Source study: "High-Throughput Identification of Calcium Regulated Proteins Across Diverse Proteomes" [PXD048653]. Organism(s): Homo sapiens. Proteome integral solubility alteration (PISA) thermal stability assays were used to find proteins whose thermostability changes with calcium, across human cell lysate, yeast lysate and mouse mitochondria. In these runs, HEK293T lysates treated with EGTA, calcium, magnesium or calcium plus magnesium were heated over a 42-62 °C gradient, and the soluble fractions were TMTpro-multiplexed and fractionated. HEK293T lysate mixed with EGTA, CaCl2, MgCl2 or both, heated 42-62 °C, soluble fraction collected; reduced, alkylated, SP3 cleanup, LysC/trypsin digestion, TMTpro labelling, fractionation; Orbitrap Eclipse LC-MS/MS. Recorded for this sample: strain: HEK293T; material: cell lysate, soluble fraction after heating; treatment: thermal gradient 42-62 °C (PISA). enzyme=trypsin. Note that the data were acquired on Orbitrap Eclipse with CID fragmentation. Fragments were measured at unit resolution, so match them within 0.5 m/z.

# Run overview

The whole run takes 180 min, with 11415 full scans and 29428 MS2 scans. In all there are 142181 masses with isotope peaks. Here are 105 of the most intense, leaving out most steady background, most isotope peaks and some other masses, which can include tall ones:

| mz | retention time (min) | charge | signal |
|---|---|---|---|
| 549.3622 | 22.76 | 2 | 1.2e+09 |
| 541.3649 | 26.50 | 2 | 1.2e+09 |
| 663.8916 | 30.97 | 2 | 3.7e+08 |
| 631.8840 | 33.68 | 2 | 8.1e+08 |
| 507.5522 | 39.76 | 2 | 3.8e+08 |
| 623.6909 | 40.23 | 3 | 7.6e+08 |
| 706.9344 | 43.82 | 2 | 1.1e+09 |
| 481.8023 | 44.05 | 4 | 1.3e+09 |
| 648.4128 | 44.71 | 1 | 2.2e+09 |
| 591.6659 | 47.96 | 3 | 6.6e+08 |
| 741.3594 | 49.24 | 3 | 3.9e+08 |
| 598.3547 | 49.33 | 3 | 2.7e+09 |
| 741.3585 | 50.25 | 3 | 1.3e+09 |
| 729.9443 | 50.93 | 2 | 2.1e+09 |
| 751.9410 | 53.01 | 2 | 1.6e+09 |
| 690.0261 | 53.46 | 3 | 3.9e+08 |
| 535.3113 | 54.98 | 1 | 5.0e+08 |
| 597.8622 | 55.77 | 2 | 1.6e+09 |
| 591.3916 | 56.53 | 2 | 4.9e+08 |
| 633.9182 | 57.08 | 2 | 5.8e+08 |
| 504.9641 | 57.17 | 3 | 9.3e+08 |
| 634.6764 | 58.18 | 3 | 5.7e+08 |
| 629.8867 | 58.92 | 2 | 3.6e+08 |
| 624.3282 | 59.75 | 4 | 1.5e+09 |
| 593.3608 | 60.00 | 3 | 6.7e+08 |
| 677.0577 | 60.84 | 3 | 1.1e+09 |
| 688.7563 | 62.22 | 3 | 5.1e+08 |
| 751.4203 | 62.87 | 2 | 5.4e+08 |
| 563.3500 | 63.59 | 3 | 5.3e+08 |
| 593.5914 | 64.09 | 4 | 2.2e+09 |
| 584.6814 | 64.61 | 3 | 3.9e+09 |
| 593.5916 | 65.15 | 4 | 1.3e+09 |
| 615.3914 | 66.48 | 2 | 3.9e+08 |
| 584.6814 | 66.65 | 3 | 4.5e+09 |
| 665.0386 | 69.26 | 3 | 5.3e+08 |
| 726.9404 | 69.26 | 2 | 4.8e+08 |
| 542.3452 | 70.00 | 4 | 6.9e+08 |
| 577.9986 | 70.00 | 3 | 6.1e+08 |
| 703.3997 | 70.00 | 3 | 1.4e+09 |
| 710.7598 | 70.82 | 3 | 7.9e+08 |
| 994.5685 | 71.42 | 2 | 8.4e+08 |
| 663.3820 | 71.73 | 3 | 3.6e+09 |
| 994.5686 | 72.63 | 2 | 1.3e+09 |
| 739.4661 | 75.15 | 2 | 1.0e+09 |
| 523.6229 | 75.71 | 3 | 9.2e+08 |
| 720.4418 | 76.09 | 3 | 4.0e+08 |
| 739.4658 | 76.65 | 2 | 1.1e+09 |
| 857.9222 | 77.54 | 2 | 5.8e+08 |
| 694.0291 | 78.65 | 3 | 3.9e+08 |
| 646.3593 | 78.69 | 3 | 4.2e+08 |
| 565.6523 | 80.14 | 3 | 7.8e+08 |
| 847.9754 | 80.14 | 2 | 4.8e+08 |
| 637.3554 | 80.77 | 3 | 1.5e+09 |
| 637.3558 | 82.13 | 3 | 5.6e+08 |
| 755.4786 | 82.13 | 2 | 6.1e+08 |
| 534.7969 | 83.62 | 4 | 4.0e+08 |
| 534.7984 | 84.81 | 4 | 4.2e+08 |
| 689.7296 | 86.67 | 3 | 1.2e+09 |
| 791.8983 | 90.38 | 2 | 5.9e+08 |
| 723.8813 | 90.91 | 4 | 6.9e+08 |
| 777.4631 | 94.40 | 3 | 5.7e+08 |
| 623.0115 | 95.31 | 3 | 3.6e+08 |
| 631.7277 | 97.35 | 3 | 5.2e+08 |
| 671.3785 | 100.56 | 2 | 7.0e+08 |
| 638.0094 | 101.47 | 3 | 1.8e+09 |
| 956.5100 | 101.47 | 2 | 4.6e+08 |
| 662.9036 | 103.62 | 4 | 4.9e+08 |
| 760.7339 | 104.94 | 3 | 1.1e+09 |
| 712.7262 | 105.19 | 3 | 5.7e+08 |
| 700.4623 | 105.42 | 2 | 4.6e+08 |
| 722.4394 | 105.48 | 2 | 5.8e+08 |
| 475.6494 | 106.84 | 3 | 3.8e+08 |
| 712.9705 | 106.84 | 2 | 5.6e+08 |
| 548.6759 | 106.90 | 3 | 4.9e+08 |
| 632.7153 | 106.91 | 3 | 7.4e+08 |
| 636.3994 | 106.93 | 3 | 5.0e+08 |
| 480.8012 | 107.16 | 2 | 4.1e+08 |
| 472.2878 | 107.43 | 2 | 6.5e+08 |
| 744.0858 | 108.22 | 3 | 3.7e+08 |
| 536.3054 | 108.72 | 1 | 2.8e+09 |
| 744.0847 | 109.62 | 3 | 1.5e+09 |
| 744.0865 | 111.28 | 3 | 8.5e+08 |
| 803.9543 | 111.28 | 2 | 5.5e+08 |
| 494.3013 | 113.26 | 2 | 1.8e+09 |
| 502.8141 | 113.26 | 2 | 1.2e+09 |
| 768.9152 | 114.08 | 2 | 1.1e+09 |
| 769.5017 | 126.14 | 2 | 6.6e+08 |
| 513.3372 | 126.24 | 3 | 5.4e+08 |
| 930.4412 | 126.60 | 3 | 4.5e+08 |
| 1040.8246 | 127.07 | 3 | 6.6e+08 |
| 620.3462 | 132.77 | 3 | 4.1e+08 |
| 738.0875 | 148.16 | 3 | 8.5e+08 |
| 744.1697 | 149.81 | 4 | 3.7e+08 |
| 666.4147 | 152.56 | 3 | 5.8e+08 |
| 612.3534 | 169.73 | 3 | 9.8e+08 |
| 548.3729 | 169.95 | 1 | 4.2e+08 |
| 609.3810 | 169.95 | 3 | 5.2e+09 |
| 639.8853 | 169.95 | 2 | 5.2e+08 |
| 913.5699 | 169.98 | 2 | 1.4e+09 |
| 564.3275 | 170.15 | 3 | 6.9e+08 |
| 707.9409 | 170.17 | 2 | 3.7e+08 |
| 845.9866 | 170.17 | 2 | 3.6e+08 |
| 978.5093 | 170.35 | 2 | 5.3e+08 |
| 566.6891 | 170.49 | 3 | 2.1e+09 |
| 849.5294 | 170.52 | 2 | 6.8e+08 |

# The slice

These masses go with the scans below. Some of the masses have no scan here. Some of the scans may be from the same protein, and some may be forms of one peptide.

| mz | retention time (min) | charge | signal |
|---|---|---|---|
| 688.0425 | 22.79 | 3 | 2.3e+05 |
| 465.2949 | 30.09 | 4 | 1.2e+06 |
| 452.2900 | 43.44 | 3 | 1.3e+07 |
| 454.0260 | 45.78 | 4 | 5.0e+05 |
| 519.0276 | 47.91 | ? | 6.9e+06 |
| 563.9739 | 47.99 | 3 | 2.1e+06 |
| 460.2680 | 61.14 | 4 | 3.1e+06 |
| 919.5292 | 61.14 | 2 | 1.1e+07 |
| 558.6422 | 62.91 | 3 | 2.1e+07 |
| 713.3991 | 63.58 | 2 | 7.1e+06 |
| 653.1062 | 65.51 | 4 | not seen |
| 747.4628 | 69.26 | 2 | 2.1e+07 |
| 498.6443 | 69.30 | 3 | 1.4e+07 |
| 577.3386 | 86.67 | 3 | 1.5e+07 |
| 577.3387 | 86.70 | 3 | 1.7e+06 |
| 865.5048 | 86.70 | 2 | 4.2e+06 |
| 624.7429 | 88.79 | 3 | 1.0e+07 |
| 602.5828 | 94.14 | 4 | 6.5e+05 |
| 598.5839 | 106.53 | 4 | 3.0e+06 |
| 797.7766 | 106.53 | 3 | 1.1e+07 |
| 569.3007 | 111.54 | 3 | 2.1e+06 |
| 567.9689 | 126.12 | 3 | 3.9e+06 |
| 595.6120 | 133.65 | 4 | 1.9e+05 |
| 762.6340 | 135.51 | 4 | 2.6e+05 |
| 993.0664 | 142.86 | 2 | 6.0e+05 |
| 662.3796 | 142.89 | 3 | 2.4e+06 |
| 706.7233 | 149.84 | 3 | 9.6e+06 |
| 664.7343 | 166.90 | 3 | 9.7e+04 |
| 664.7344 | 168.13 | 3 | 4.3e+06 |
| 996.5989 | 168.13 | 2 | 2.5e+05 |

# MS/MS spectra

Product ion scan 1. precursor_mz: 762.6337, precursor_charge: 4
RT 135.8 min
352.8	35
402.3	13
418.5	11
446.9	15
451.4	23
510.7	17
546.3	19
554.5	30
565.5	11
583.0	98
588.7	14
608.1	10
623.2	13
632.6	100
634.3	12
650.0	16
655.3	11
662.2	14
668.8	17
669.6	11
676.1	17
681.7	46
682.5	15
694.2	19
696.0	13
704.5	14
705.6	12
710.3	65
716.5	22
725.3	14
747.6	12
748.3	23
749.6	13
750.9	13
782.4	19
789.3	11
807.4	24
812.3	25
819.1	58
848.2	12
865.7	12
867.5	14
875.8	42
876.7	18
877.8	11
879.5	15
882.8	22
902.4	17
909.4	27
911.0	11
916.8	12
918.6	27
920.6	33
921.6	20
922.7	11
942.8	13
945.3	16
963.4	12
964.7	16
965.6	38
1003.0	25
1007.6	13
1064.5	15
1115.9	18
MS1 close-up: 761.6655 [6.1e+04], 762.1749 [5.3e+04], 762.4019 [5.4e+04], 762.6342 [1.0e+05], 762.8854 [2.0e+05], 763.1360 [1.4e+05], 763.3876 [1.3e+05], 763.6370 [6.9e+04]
Possible sequences:
  SQMESMLISGYALNC[Carbamidomethyl]VVGSQGMPK[TMTpro]R 99%
Source protein: T-complex protein 1 subunit alpha (TCP1, P17987)
Fragment annotation:
  704.5 y3
  352.8 y3 2+
  583.0 y8 2+
  632.6 y9 2+
  819.1 y12 2+
  875.8 y13 2+
  911.0 y14 2+
  710.3 y17 3+
  694.2 b6
  807.4 b7
  920.6 b8
  1007.6 b9
  650.0 b12 2+
  942.8 b17 2+
  789.3 b7-H2O
  1064.5 b10 or y17 2+
  921.6 b8 M+1

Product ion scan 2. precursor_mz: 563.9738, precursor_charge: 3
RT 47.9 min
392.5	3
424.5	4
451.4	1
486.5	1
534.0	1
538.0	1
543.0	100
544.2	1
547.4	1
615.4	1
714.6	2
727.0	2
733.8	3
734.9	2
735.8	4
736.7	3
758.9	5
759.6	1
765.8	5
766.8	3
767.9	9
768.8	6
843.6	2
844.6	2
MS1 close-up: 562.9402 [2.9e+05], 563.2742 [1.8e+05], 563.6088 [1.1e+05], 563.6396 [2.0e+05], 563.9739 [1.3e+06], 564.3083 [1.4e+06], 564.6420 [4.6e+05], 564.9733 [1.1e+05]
Possible sequences:
  [TMTpro]-YFVEAGAM[Oxidation]AVRR 90%
Source protein: T-complex protein 1 subunit alpha (TCP1, P17987)
Fragment annotation:
  424.5 y8 2+
  843.6 b4

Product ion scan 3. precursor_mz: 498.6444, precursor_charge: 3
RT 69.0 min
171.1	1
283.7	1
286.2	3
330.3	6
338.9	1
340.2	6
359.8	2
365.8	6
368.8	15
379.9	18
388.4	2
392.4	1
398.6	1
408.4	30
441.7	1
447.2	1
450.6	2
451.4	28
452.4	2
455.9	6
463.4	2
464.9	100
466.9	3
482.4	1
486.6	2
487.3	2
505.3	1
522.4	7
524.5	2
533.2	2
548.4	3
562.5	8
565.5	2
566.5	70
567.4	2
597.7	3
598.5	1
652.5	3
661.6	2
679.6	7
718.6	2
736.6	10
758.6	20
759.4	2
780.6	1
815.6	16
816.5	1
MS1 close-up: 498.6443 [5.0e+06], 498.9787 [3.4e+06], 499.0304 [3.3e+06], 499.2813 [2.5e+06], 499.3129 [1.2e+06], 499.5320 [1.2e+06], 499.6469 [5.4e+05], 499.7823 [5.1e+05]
Possible sequences:
  [TMTpro]-SLGPVGLDK[TMTpro] 99%
Source protein: T-complex protein 1 subunit alpha (TCP1, P17987)
Fragment annotation:
  451.4 y1
  566.5 y2
  679.6 y3
  340.2 y3 2+
  736.6 y4
  368.8 y4 2+
  466.9 y6 2+
  562.5 b3
  330.3 b4 2+
  758.6 b5
  379.9 b5 2+
  815.6 b6
  408.4 b6 2+
  464.9 b7 2+
  522.4 b8 2+
  548.4 y2-H2O
  359.8 y4-H2O 2+
  455.9 b7-H2O 2+
  452.4 y1 M+1
  567.4 y2 M+1
  759.4 b5 M+1
  816.5 b6 M+1

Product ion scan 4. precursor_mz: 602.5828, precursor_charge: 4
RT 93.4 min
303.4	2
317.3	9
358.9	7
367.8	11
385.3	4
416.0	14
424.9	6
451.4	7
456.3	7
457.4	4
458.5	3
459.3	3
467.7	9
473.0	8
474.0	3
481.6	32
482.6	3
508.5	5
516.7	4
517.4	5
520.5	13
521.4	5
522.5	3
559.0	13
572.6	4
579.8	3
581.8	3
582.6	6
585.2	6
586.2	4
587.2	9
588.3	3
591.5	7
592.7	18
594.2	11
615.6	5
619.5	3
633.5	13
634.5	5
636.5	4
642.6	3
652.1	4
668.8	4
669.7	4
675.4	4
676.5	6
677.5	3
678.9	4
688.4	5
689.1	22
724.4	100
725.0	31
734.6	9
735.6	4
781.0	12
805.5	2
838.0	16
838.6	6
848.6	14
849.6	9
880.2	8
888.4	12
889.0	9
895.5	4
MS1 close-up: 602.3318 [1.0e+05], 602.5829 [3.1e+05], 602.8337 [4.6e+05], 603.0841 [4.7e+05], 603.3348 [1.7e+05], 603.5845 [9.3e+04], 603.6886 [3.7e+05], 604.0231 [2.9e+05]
Possible sequences:
  [TMTpro]-NTLTNIAM[Oxidation]RPGLEGYALPR 98%
Source protein: DNA replication licensing factor MCM5 (MCM5, P33992)
Fragment annotation:
  385.3 y3
  619.5 y5
  676.5 y6
  805.5 y7
  724.4 y13 2+
  559.0 y15 3+
  888.4 y16 2+
  592.7 y16 3+
  520.5 b2
  633.5 b3
  317.3 b3 2+
  734.6 b4
  367.8 b4 2+
  848.6 b5
  481.6 b6 2+
  521.4 b2 M+1
  634.5 b3 M+1
  735.6 b4 M+1
  849.6 b5 M+1

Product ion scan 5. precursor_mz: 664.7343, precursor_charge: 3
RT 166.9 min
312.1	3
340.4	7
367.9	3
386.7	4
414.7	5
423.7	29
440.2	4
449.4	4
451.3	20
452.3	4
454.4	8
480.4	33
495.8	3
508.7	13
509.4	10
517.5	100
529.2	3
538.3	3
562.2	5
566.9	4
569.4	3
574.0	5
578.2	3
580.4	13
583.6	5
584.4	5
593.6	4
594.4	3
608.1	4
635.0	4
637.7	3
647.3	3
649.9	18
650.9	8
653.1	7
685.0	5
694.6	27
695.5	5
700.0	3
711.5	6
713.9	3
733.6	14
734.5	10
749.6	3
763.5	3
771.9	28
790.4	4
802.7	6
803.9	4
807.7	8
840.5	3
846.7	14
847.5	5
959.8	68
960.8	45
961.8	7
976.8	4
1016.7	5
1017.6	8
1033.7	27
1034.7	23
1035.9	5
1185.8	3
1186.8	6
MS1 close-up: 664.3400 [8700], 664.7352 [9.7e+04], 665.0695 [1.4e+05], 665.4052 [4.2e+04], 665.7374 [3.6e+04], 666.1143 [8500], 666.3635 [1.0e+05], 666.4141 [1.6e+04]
Possible sequences:
  [TMTpro]-SVLELIPELNEK[TMTpro] 99%
Source protein: Leucine-rich PPR motif-containing protein, mitochondrial (LRPPRC, P42704)
Fragment annotation:
  451.3 y1
  580.4 y2
  694.6 y3
  807.7 y4
  1033.7 y6
  517.5 y6 2+
  574.0 y7 2+
  733.6 b4
  846.7 b5
  959.8 b6
  480.4 b6 2+
  1185.8 b8
  593.6 b8 2+
  649.9 b9 2+
  771.9 b11 2+
  1016.7 y6-NH3
  452.3 y1 M+1
  695.5 y3 M+1
  960.8 b6 M+1

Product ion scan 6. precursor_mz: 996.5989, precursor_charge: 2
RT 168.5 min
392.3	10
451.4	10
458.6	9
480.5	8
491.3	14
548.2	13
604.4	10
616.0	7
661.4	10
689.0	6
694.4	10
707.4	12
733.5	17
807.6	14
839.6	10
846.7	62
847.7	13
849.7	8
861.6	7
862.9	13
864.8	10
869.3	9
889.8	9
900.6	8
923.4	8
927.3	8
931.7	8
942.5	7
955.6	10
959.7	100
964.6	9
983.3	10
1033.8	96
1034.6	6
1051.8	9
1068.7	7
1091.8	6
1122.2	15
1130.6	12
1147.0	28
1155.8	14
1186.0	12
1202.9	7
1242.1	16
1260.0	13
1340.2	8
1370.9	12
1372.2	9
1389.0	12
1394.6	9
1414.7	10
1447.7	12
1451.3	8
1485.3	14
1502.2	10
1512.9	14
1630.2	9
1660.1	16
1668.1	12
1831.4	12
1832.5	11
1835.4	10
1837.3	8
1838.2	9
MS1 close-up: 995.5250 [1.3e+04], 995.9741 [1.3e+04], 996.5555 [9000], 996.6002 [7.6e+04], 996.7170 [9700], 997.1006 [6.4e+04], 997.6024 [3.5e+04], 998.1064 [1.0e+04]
Same neutral mass as scan 5, at another charge, but 2 min later. Recurring here: scan 5's b4, b5, b6, b8, y1, y4 and y6.
Possible sequences:
  [TMTpro]-SVLELIPELNEK[TMTpro] 99%
Source protein: Leucine-rich PPR motif-containing protein, mitochondrial (LRPPRC, P42704)
Fragment annotation:
  451.4 y1
  807.6 y4
  1033.8 y6
  1260.0 y8
  1389.0 y9
  1502.2 y10
  392.3 b1
  491.3 b2
  604.4 b3
  733.5 b4
  846.7 b5
  959.7 b6
  1186.0 b8
  1370.9 y9-H2O
  931.7 a6
  847.7 b5 M+1
  1034.6 y6 M+1

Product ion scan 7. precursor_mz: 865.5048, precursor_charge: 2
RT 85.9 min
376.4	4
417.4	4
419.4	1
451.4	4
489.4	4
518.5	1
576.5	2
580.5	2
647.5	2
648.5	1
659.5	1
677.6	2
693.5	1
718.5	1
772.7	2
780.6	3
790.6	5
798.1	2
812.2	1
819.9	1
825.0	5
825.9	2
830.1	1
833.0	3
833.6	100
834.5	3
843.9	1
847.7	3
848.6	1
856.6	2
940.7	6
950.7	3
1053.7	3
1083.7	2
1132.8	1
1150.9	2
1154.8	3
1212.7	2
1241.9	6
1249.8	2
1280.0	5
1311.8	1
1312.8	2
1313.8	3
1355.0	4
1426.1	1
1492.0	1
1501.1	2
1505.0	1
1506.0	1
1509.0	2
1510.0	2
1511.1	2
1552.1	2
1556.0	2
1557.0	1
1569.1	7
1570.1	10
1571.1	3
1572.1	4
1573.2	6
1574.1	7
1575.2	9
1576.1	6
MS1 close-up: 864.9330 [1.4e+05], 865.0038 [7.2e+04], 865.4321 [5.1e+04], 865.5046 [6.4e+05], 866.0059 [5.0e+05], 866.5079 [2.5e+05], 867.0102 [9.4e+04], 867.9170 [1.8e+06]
Possible sequences:
  [TMTpro]-AISTIC[Carbamidomethyl]SLEK[TMTpro] 99%
Source protein: Anaphase-promoting complex subunit 7 (ANAPC7, Q9UJX3)
Fragment annotation:
  451.4 y1
  780.6 y4
  940.7 y5
  1053.7 y6
  1154.8 y7
  1241.9 y8
  1355.0 y9
  376.4 b1
  489.4 b2
  790.6 b5
  950.7 b6
  1280.0 b9

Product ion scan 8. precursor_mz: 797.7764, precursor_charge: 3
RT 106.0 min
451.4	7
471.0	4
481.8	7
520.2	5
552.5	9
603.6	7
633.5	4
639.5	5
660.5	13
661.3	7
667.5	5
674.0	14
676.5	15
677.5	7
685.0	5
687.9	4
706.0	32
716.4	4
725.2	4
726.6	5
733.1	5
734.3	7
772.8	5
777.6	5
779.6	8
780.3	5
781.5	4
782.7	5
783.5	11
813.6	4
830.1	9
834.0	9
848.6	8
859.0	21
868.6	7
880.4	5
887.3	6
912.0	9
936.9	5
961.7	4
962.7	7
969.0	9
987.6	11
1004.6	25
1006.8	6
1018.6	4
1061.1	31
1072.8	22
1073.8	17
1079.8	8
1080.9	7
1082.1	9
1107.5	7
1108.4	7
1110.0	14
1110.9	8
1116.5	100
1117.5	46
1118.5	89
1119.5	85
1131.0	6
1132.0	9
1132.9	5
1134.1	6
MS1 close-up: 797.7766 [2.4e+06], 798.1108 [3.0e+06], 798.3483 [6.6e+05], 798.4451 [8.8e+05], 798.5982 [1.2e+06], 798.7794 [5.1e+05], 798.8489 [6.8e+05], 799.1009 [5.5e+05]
Against scan 4, this peptide measures about 15.99 Da lighter. Shared peaks include scan 4's b3, b5 and y6.
Possible sequences:
  [TMTpro]-NTLTNIAMRPGLEGYALPR 90%
Source protein: DNA replication licensing factor MCM5 (MCM5, P33992)
Fragment annotation:
  676.5 y6
  1072.8 y10
  633.5 b3
  848.6 b5
  961.7 b6
  660.5 b9 2+
  887.3 b14 2+
  969.0 b15 2+
  677.5 y6 M+1
  1073.8 y10 M+1

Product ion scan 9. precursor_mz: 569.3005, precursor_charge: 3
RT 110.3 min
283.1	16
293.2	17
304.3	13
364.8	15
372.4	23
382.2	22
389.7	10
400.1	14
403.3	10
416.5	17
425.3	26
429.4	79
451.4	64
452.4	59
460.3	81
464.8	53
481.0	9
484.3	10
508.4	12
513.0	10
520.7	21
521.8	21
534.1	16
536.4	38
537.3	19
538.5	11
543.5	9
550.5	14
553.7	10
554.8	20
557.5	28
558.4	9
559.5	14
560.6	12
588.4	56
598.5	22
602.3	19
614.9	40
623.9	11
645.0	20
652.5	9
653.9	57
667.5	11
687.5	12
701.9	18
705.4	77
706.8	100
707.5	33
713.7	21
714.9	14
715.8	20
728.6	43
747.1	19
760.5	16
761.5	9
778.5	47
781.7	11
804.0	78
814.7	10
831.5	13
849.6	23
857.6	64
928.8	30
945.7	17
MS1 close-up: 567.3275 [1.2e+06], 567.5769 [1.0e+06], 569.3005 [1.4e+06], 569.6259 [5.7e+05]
Possible sequences:
  [TMTpro]-FIYEAW[Trp->Kynurenin]QGVER 90%
Source protein: Mapk-regulated corepressor-interacting protein 1 (MCRIP1, C9JLW8)
Fragment annotation:
  304.3 y2
  403.3 y3
  460.3 y4
  588.4 y5
  778.5 y6
  849.6 y7
  425.3 y7 2+
  728.6 b3
  857.6 b4
  464.8 b5 2+
  623.9 b7 2+
  652.5 b8 2+
  701.9 b9 2+
  614.9 b7-H2O 2+

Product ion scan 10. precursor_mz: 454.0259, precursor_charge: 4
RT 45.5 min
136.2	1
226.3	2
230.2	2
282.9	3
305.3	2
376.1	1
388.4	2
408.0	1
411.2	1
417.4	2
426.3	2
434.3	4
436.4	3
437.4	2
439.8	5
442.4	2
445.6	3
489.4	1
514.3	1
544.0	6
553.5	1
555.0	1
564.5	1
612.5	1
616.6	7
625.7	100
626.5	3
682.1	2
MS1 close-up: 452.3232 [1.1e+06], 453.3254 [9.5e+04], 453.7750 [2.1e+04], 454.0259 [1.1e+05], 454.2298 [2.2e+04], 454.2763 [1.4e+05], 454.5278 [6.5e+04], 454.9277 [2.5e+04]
Possible sequences:
  [TMTpro]-ALTQRPDYIK[TMTpro] 98%
Source protein: Anaphase-promoting complex subunit 7 (ANAPC7, Q9UJX3)
Fragment annotation:
  226.3 y1 2+
  282.9 y2 2+
  442.4 y8 3+
  544.0 b7 2+
  625.7 b8 2+
  434.3 y1-NH3

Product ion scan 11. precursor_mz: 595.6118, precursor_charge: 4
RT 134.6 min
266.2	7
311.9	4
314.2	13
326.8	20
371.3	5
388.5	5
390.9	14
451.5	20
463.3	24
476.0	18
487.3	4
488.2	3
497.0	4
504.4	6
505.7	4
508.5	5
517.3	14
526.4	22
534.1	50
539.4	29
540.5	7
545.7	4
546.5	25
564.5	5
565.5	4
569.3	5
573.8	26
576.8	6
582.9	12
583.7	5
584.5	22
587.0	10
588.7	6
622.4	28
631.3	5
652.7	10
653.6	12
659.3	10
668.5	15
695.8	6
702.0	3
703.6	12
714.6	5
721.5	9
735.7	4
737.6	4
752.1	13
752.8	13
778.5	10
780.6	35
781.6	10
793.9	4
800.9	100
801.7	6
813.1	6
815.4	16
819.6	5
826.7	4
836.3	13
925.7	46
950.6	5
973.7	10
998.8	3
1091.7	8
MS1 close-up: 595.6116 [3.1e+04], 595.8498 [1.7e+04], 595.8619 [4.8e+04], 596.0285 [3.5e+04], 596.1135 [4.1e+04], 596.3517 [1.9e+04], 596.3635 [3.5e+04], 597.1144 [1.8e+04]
Possible sequences:
  [TMTpro]-SFLQPPK[TMTpro]PLSSLSTLR 90%
Source protein: SLAIN motif-containing protein 1 (SLAIN1, Q8ND83)
Fragment annotation:
  973.7 y9
  487.3 y9 2+
  703.6 y10 2+
  752.1 y11 2+
  800.9 y12 2+
  534.1 y12 3+
  539.4 b2
  780.6 b4
  752.8 b8 2+
  371.3 y3-H2O
  540.5 b2 M+1
  781.6 b4 M+1

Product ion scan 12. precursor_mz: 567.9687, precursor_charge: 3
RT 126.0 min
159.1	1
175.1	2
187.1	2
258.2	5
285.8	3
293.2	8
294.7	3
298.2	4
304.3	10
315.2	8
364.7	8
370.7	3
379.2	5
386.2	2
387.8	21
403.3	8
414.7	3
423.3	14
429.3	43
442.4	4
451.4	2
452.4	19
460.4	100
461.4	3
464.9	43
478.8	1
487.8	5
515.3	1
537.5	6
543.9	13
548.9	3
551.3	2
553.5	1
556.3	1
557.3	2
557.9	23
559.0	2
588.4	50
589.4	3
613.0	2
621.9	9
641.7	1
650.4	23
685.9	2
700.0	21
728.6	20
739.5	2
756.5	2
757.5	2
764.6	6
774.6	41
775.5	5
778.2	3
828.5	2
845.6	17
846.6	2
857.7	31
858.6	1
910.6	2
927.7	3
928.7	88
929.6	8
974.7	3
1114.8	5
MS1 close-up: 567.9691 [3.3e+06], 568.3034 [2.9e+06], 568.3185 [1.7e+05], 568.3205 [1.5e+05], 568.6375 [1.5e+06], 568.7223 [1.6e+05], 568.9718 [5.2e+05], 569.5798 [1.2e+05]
Against scan 9, the neutral mass is about 4.00 Da lighter. Shared peaks include that scan's b3, b4, b5 2+, y2, y3, y4 and y5. Shifted by that mass, divided by the ion's charge: that scan's b7 2+ to 621.9, b8 2+ to 650.4, b9 2+ to 700.0, y6 to 774.6, y7 to 845.6.
Possible sequences:
  [TMTpro]-FIYEAWQGVER 99%
Source protein: Mapk-regulated corepressor-interacting protein 1 (MCRIP1, C9JLW8)
Fragment annotation:
  175.1 y1
  304.3 y2
  403.3 y3
  460.4 y4
  588.4 y5
  294.7 y5 2+
  774.6 y6
  387.8 y6 2+
  845.6 y7
  423.3 y7 2+
  974.7 y8
  487.8 y8 2+
  452.4 b1
  728.6 b3
  857.7 b4
  429.3 b4 2+
  928.7 b5
  464.9 b5 2+
  1114.8 b6
  557.9 b6 2+
  621.9 b7 2+
  650.4 b8 2+
  700.0 b9 2+
  764.6 b10 2+
  442.4 y4-H2O
  285.8 y5-H2O 2+
  756.5 y6-H2O
  757.5 y6-NH3
  537.5 a2
  461.4 y4 M+1
  589.4 y5 M+1
  775.5 y6 M+1
  846.6 y7 M+1
  858.6 b4 M+1
  929.6 b5 M+1

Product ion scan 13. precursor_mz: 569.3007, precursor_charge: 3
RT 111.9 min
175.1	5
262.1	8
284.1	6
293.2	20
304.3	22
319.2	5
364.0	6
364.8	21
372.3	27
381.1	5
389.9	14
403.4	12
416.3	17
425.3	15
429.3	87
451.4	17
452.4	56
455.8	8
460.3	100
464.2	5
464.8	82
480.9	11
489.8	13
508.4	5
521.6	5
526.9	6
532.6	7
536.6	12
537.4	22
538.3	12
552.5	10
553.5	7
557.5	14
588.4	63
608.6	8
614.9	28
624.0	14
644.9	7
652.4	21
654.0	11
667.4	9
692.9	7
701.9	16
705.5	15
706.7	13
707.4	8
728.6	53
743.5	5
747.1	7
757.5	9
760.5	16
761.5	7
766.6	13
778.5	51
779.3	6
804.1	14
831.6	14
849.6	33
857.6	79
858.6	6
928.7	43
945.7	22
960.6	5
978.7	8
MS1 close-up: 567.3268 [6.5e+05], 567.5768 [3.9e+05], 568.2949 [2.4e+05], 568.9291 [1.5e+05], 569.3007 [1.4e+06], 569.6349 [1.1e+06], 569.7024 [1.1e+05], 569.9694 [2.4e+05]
Same precursor as scan 9, but 2 min later. The peaks in common include that scan's b9 2+, y2, y3, y4, y5, y6, y7 and y7 2+.
Possible sequences:
  [TMTpro]-FIYEAW[Trp->Kynurenin]QGVER 90%
Source protein: Mapk-regulated corepressor-interacting protein 1 (MCRIP1, C9JLW8)
Fragment annotation:
  175.1 y1
  304.3 y2
  403.4 y3
  460.3 y4
  588.4 y5
  778.5 y6
  389.9 y6 2+
  849.6 y7
  425.3 y7 2+
  978.7 y8
  489.8 y8 2+
  452.4 b1
  728.6 b3
  857.6 b4
  429.3 b4 2+
  928.7 b5
  464.8 b5 2+
  624.0 b7 2+
  652.4 b8 2+
  701.9 b9 2+
  766.6 b10 2+
  760.5 y6-H2O
  831.6 y7-H2O
  960.6 y8-H2O
  480.9 y8-H2O 2+
  614.9 b7-H2O 2+
  692.9 b9-H2O 2+
  757.5 b10-H2O 2+
  779.3 y6 M+1
  858.6 b4 M+1

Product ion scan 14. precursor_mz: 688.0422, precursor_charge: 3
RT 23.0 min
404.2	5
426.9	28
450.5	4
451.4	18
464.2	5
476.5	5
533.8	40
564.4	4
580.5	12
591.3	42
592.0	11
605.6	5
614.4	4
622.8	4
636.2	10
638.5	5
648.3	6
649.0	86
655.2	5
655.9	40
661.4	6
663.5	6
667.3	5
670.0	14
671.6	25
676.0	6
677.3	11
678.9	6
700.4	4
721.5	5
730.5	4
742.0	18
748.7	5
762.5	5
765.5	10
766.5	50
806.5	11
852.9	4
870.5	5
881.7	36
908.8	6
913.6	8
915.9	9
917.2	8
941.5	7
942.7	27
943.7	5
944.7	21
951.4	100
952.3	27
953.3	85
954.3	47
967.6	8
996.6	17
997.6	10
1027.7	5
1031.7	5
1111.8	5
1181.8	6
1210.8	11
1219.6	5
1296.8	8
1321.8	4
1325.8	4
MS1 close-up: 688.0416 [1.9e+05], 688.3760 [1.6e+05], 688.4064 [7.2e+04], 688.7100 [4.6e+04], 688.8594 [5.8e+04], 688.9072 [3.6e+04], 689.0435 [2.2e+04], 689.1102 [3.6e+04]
Possible sequences:
  [TMTpro]-K[TMTpro]DVDDDGEEK[TMTpro] 99%
Source protein: ATP-binding cassette sub-family F member 1 (ABCF1, Q8NE71)
Fragment annotation:
  451.4 y1
  580.5 y2
  766.5 y4
  881.7 y5
  996.6 y6
  1210.8 y8
  1325.8 y9
  663.5 y9 2+
  426.9 b2 2+
  476.5 b3 2+
  533.8 b4 2+
  1181.8 b5
  591.3 b5 2+
  1296.8 b6
  649.0 b6 2+
  677.3 b7 2+
  742.0 b8 2+
  806.5 b9 2+
  997.6 y6 M+1

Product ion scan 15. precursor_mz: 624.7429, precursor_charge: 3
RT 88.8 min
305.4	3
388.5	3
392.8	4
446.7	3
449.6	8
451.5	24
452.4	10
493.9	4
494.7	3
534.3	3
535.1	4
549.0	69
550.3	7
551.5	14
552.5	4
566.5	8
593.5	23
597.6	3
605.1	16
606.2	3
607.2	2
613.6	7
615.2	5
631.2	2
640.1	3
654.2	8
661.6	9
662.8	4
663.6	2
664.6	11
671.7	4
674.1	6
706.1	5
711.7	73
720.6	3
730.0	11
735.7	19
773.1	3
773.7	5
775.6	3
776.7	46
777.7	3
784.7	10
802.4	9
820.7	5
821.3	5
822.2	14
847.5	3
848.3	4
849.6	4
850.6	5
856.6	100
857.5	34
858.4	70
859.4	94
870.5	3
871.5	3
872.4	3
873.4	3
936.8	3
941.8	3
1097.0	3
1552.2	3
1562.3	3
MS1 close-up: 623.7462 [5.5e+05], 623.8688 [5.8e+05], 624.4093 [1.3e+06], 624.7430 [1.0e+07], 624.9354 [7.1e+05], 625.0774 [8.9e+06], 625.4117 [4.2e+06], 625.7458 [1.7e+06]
Possible sequences:
  [TMTpro]-FVIK[TMTpro]PIDK[TMTpro] 99%
Source protein: Radixin (RDX, P35241) (or a close relative)
Fragment annotation:
  451.5 y1
  566.5 y2
  776.7 y4
  605.1 y5 2+
  661.6 y6 2+
  551.5 b2
  664.6 b3
  1097.0 b4
  549.0 b4 2+
  597.6 b5 2+
  654.2 b6 2+
  552.5 b2 M+1
  777.7 y4 M+1

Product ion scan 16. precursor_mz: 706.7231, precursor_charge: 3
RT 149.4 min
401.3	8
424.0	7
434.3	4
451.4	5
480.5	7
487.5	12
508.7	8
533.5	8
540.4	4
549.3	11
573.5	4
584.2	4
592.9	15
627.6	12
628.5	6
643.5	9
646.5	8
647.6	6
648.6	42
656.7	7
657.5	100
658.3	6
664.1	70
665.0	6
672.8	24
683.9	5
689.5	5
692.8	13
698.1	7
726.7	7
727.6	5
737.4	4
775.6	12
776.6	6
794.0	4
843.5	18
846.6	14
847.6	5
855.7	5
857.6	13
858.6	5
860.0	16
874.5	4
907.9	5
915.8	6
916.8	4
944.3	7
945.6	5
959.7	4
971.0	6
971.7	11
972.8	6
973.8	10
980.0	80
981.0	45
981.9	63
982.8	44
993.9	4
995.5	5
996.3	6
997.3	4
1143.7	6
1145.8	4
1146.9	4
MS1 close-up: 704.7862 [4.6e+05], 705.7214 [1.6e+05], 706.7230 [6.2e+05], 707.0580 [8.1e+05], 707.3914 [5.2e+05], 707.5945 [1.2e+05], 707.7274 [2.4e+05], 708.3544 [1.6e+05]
Possible sequences:
  [TMTpro]-EVLEALGEVMVSRPRE 99%
Source protein: ATP-binding cassette sub-family F member 1 (ABCF1, Q8NE71)
Fragment annotation:
  401.3 y3
  874.5 y7
  487.5 y8 2+
  672.8 y12 2+
  434.3 b1
  533.5 b2
  646.5 b3
  775.6 b4
  846.6 b5
  959.7 b6
  1145.8 b8
  540.4 y4-NH3
  857.6 y7-NH3
  776.6 b4 M+1
  847.6 b5 M+1
  858.6 y7-NH3 M+1

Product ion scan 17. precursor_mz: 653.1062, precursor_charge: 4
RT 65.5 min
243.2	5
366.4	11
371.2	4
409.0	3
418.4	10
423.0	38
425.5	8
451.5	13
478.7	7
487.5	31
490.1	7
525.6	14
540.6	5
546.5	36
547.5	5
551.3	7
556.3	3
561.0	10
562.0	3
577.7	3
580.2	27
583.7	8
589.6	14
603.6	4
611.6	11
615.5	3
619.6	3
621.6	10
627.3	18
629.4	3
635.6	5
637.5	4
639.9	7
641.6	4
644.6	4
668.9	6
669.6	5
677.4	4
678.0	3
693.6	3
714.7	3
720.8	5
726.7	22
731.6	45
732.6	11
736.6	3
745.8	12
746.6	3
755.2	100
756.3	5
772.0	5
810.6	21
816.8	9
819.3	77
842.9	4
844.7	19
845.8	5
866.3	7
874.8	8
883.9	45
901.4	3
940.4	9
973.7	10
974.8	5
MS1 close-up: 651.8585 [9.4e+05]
Possible sequences:
  [TMTpro]-LQGQLEQGDDTAAERLEK[TMTpro] 99%
Source protein: ATP-binding cassette sub-family F member 1 (ABCF1, Q8NE71)
Fragment annotation:
  451.5 y1
  693.6 y3
  525.6 y6 2+
  561.0 y7 2+
  611.6 y8 2+
  668.9 y9 2+
  726.7 y10 2+
  755.2 y11 2+
  819.3 y12 2+
  883.9 y13 2+
  589.6 y13 3+
  940.4 y14 2+
  627.3 y14 3+
  418.4 b1
  546.5 b2
  603.6 b3
  731.6 b4
  366.4 b4 2+
  844.7 b5
  423.0 b5 2+
  973.7 b6
  487.5 b6 2+
  580.2 b8 2+
  637.5 b9 2+
  745.8 b11 2+
  816.8 b13 2+
  547.5 b2 M+1
  732.6 b4 M+1
  845.8 b5 M+1
  974.8 b6 M+1

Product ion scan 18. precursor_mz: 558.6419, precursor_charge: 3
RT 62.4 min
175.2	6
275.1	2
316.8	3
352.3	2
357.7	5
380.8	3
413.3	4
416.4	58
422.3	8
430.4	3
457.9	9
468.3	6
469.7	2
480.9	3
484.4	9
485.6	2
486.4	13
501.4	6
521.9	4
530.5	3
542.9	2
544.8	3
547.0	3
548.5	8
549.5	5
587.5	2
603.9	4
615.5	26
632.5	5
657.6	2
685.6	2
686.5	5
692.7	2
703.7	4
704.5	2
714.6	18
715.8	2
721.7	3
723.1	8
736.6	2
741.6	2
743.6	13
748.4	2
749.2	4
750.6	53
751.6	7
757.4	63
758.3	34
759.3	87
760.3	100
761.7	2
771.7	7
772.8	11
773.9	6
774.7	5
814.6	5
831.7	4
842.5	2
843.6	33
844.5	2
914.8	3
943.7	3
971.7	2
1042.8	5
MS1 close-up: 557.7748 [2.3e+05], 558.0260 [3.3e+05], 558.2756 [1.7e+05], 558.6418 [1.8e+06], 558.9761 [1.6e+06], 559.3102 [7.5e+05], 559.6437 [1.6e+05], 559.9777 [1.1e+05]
Possible sequences:
  [TMTpro]-YFVEAGAMAVRR 99%
Source protein: T-complex protein 1 subunit alpha (TCP1, P17987)
Fragment annotation:
  175.2 y1
  430.4 y3
  501.4 y4
  632.5 y5
  316.8 y5 2+
  380.8 y7 2+
  831.7 y8
  416.4 y8 2+
  480.9 y9 2+
  530.5 y10 2+
  603.9 y11 2+
  468.3 b1
  615.5 b2
  714.6 b3
  843.6 b4
  422.3 b4 2+
  457.9 b5 2+
  486.4 b6 2+
  1042.8 b7
  750.6 b11 2+
  413.3 y3-NH3
  484.4 y4-NH3
  743.6 y7-NH3
  814.6 y8-NH3
  485.6 y4-NH3 M+1
  844.5 b4 M+1

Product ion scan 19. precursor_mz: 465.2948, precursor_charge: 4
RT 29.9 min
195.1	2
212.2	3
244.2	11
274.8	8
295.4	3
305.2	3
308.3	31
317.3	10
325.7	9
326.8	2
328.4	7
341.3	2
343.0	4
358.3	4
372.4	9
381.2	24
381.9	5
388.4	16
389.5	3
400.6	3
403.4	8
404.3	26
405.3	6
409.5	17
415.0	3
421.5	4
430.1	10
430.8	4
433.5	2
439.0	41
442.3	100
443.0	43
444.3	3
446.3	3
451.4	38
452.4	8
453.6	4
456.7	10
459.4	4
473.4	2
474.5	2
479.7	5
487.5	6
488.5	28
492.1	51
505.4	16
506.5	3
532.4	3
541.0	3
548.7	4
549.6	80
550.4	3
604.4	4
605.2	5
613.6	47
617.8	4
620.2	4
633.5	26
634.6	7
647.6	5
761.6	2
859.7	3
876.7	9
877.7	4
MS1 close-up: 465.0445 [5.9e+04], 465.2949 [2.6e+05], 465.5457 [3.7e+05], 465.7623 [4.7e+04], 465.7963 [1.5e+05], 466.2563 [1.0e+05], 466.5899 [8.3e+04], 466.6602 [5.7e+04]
Possible sequences:
  [TMTpro]-VTQQDVK[TMTpro]K[TMTpro] 99%
Source protein: Radixin (RDX, P35241)
Fragment annotation:
  451.4 y1
  442.3 y2 2+
  492.1 y3 2+
  549.6 y4 2+
  613.6 y5 2+
  409.5 y5 3+
  404.3 b1
  505.4 b2
  633.5 b3
  317.3 b3 2+
  761.6 b4
  381.2 b4 2+
  876.7 b5
  439.0 b5 2+
  488.5 b6 2+
  487.5 b2-H2O
  372.4 b4-H2O 2+
  430.1 b5-H2O 2+
  405.3 b1 M+1
  452.4 y1 M+1
  506.5 b2 M+1
  634.6 b3 M+1
  877.7 b5 M+1

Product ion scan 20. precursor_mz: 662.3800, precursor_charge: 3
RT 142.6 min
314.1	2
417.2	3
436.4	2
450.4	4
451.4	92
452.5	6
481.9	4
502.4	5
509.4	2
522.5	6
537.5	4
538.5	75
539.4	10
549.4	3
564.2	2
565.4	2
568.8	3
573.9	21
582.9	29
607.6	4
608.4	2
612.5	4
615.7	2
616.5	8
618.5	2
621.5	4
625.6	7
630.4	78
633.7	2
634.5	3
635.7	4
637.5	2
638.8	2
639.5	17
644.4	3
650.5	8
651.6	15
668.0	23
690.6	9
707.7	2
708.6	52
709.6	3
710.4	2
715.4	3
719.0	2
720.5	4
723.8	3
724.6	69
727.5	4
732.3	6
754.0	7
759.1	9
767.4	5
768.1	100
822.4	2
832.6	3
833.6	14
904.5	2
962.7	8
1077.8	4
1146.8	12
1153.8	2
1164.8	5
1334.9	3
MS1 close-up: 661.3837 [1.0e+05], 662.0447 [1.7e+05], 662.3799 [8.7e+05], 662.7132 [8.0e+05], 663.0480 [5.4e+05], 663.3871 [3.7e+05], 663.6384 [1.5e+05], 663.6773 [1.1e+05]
Possible sequences:
  [TMTpro]-MLNGLEDSIGLSK[TMTpro] 99%
Source protein: Leucine-rich PPR motif-containing protein, mitochondrial (LRPPRC, P42704)
Fragment annotation:
  451.4 y1
  538.5 y2
  651.6 y3
  708.6 y4
  436.4 b1
  549.4 b2
  720.5 b4
  833.6 b5
  962.7 b6
  481.9 b6 2+
  1077.8 b7
  1164.8 b8
  582.9 b8 2+
  639.5 b9 2+
  1334.9 b10
  668.0 b10 2+
  724.6 b11 2+
  768.1 b12 2+
  634.5 y3-NH3
  690.6 y4-H2O
  1146.8 b8-H2O
  573.9 b8-H2O 2+
  630.4 b9-H2O 2+
  759.1 b12-H2O 2+
  452.5 y1 M+1
  709.6 y4 M+1

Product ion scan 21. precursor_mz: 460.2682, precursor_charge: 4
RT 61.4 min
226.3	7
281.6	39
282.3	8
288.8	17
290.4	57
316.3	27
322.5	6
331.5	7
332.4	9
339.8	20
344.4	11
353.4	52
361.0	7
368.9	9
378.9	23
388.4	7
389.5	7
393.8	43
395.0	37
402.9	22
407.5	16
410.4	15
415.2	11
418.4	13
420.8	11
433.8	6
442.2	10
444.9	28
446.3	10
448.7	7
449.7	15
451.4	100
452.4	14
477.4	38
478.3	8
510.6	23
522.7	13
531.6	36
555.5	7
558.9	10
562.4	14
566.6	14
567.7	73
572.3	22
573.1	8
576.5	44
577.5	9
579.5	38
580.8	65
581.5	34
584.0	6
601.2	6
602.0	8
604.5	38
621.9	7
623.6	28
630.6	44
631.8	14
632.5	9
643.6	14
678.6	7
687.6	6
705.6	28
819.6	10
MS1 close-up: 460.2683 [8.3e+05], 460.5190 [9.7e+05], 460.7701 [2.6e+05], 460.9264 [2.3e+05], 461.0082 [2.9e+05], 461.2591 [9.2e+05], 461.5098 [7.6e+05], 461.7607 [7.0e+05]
Possible sequences:
  [TMTpro]-GDVENIEVVQK[TMTpro] 99%
Source protein: Leucine-rich PPR motif-containing protein, mitochondrial (LRPPRC, P42704)
Fragment annotation:
  451.4 y1
  226.3 y1 2+
  579.5 y2
  290.4 y2 2+
  678.6 y3
  339.8 y3 2+
  510.6 y6 2+
  567.7 y7 2+
  477.4 b2
  576.5 b3
  705.6 b4
  819.6 b5
  410.4 b5 2+
  531.6 b7 2+
  580.8 b8 2+
  630.6 b9 2+
  562.4 y2-NH3
  452.4 y1 M+1
  478.3 b2 M+1
  577.5 b3 M+1

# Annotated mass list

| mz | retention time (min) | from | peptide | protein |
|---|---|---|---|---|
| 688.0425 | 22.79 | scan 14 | [TMTpro]-K[TMTpro]DVDDDGEEK[TMTpro] | ABCF1 |
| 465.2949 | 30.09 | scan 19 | [TMTpro]-VTQQDVK[TMTpro]K[TMTpro] | RDX |
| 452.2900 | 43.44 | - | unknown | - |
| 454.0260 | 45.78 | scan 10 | [TMTpro]-ALTQRPDYIK[TMTpro] | ANAPC7 |
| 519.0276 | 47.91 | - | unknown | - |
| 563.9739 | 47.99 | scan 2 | [TMTpro]-YFVEAGAM[Oxidation]AVRR | TCP1 |
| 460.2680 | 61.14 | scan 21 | [TMTpro]-GDVENIEVVQK[TMTpro] | LRPPRC |
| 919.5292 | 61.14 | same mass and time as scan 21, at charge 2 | [TMTpro]-GDVENIEVVQK[TMTpro] | LRPPRC |
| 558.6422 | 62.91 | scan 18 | [TMTpro]-YFVEAGAMAVRR | TCP1 |
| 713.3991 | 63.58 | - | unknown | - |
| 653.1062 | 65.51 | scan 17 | [TMTpro]-LQGQLEQGDDTAAERLEK[TMTpro] | ABCF1 |
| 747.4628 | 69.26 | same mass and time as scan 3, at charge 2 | [TMTpro]-SLGPVGLDK[TMTpro] | TCP1 |
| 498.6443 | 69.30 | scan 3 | [TMTpro]-SLGPVGLDK[TMTpro] | TCP1 |
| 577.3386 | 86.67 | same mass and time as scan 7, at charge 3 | [TMTpro]-AISTIC[Carbamidomethyl]SLEK[TMTpro] | ANAPC7 |
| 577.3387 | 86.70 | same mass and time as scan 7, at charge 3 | [TMTpro]-AISTIC[Carbamidomethyl]SLEK[TMTpro] | ANAPC7 |
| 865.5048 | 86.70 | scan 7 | [TMTpro]-AISTIC[Carbamidomethyl]SLEK[TMTpro] | ANAPC7 |
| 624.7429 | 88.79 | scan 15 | [TMTpro]-FVIK[TMTpro]PIDK[TMTpro] | RDX (or a close relative) |
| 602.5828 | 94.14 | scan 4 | [TMTpro]-NTLTNIAM[Oxidation]RPGLEGYALPR | MCM5 |
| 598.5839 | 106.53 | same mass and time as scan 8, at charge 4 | [TMTpro]-NTLTNIAMRPGLEGYALPR | MCM5 |
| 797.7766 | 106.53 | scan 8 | [TMTpro]-NTLTNIAMRPGLEGYALPR | MCM5 |
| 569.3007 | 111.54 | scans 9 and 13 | [TMTpro]-FIYEAW[Trp->Kynurenin]QGVER | MCRIP1 |
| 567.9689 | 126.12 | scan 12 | [TMTpro]-FIYEAWQGVER | MCRIP1 |
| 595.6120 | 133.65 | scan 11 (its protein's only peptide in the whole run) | [TMTpro]-SFLQPPK[TMTpro]PLSSLSTLR | SLAIN1 (rests on one peptide) |
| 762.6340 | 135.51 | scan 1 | SQMESMLISGYALNC[Carbamidomethyl]VVGSQGMPK[TMTpro]R | TCP1 |
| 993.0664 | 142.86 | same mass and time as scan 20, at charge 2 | [TMTpro]-MLNGLEDSIGLSK[TMTpro] | LRPPRC |
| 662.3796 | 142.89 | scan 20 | [TMTpro]-MLNGLEDSIGLSK[TMTpro] | LRPPRC |
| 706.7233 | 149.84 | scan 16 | [TMTpro]-EVLEALGEVMVSRPRE | ABCF1 |
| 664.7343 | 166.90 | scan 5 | [TMTpro]-SVLELIPELNEK[TMTpro] | LRPPRC |
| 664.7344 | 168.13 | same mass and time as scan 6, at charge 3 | [TMTpro]-SVLELIPELNEK[TMTpro] | LRPPRC |
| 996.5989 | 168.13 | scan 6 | [TMTpro]-SVLELIPELNEK[TMTpro] | LRPPRC |

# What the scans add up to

- Scans 1, 2, 3 and 18: 3 peptides of T-complex protein 1 subunit alpha (TCP1, P17987). These scans cover residues 35-43, 204-228 and 299-310 of its 556 residues.
- Scans 5, 6, 20 and 21: 3 peptides of Leucine-rich PPR motif-containing protein, mitochondrial (LRPPRC, P42704). These scans cover residues 1153-1176 and 1306-1317 of its 1394 residues.
- Scans 7 and 10: 2 peptides of Anaphase-promoting complex subunit 7 (ANAPC7, Q9UJX3). These scans cover residues 220-229 and 434-443 of its 565 residues.
- Scans 14, 16 and 17: 3 peptides of ATP-binding cassette sub-family F member 1 (ABCF1, Q8NE71). These scans cover residues 86-95, 397-414 and 830-845 of its 845 residues.
- Scans 15 and 19: 2 peptides of Radixin (RDX, P35241). These scans cover residues 65-72 and 255-262 of its 583 residues. 1 of the peptides could also come from a close relative.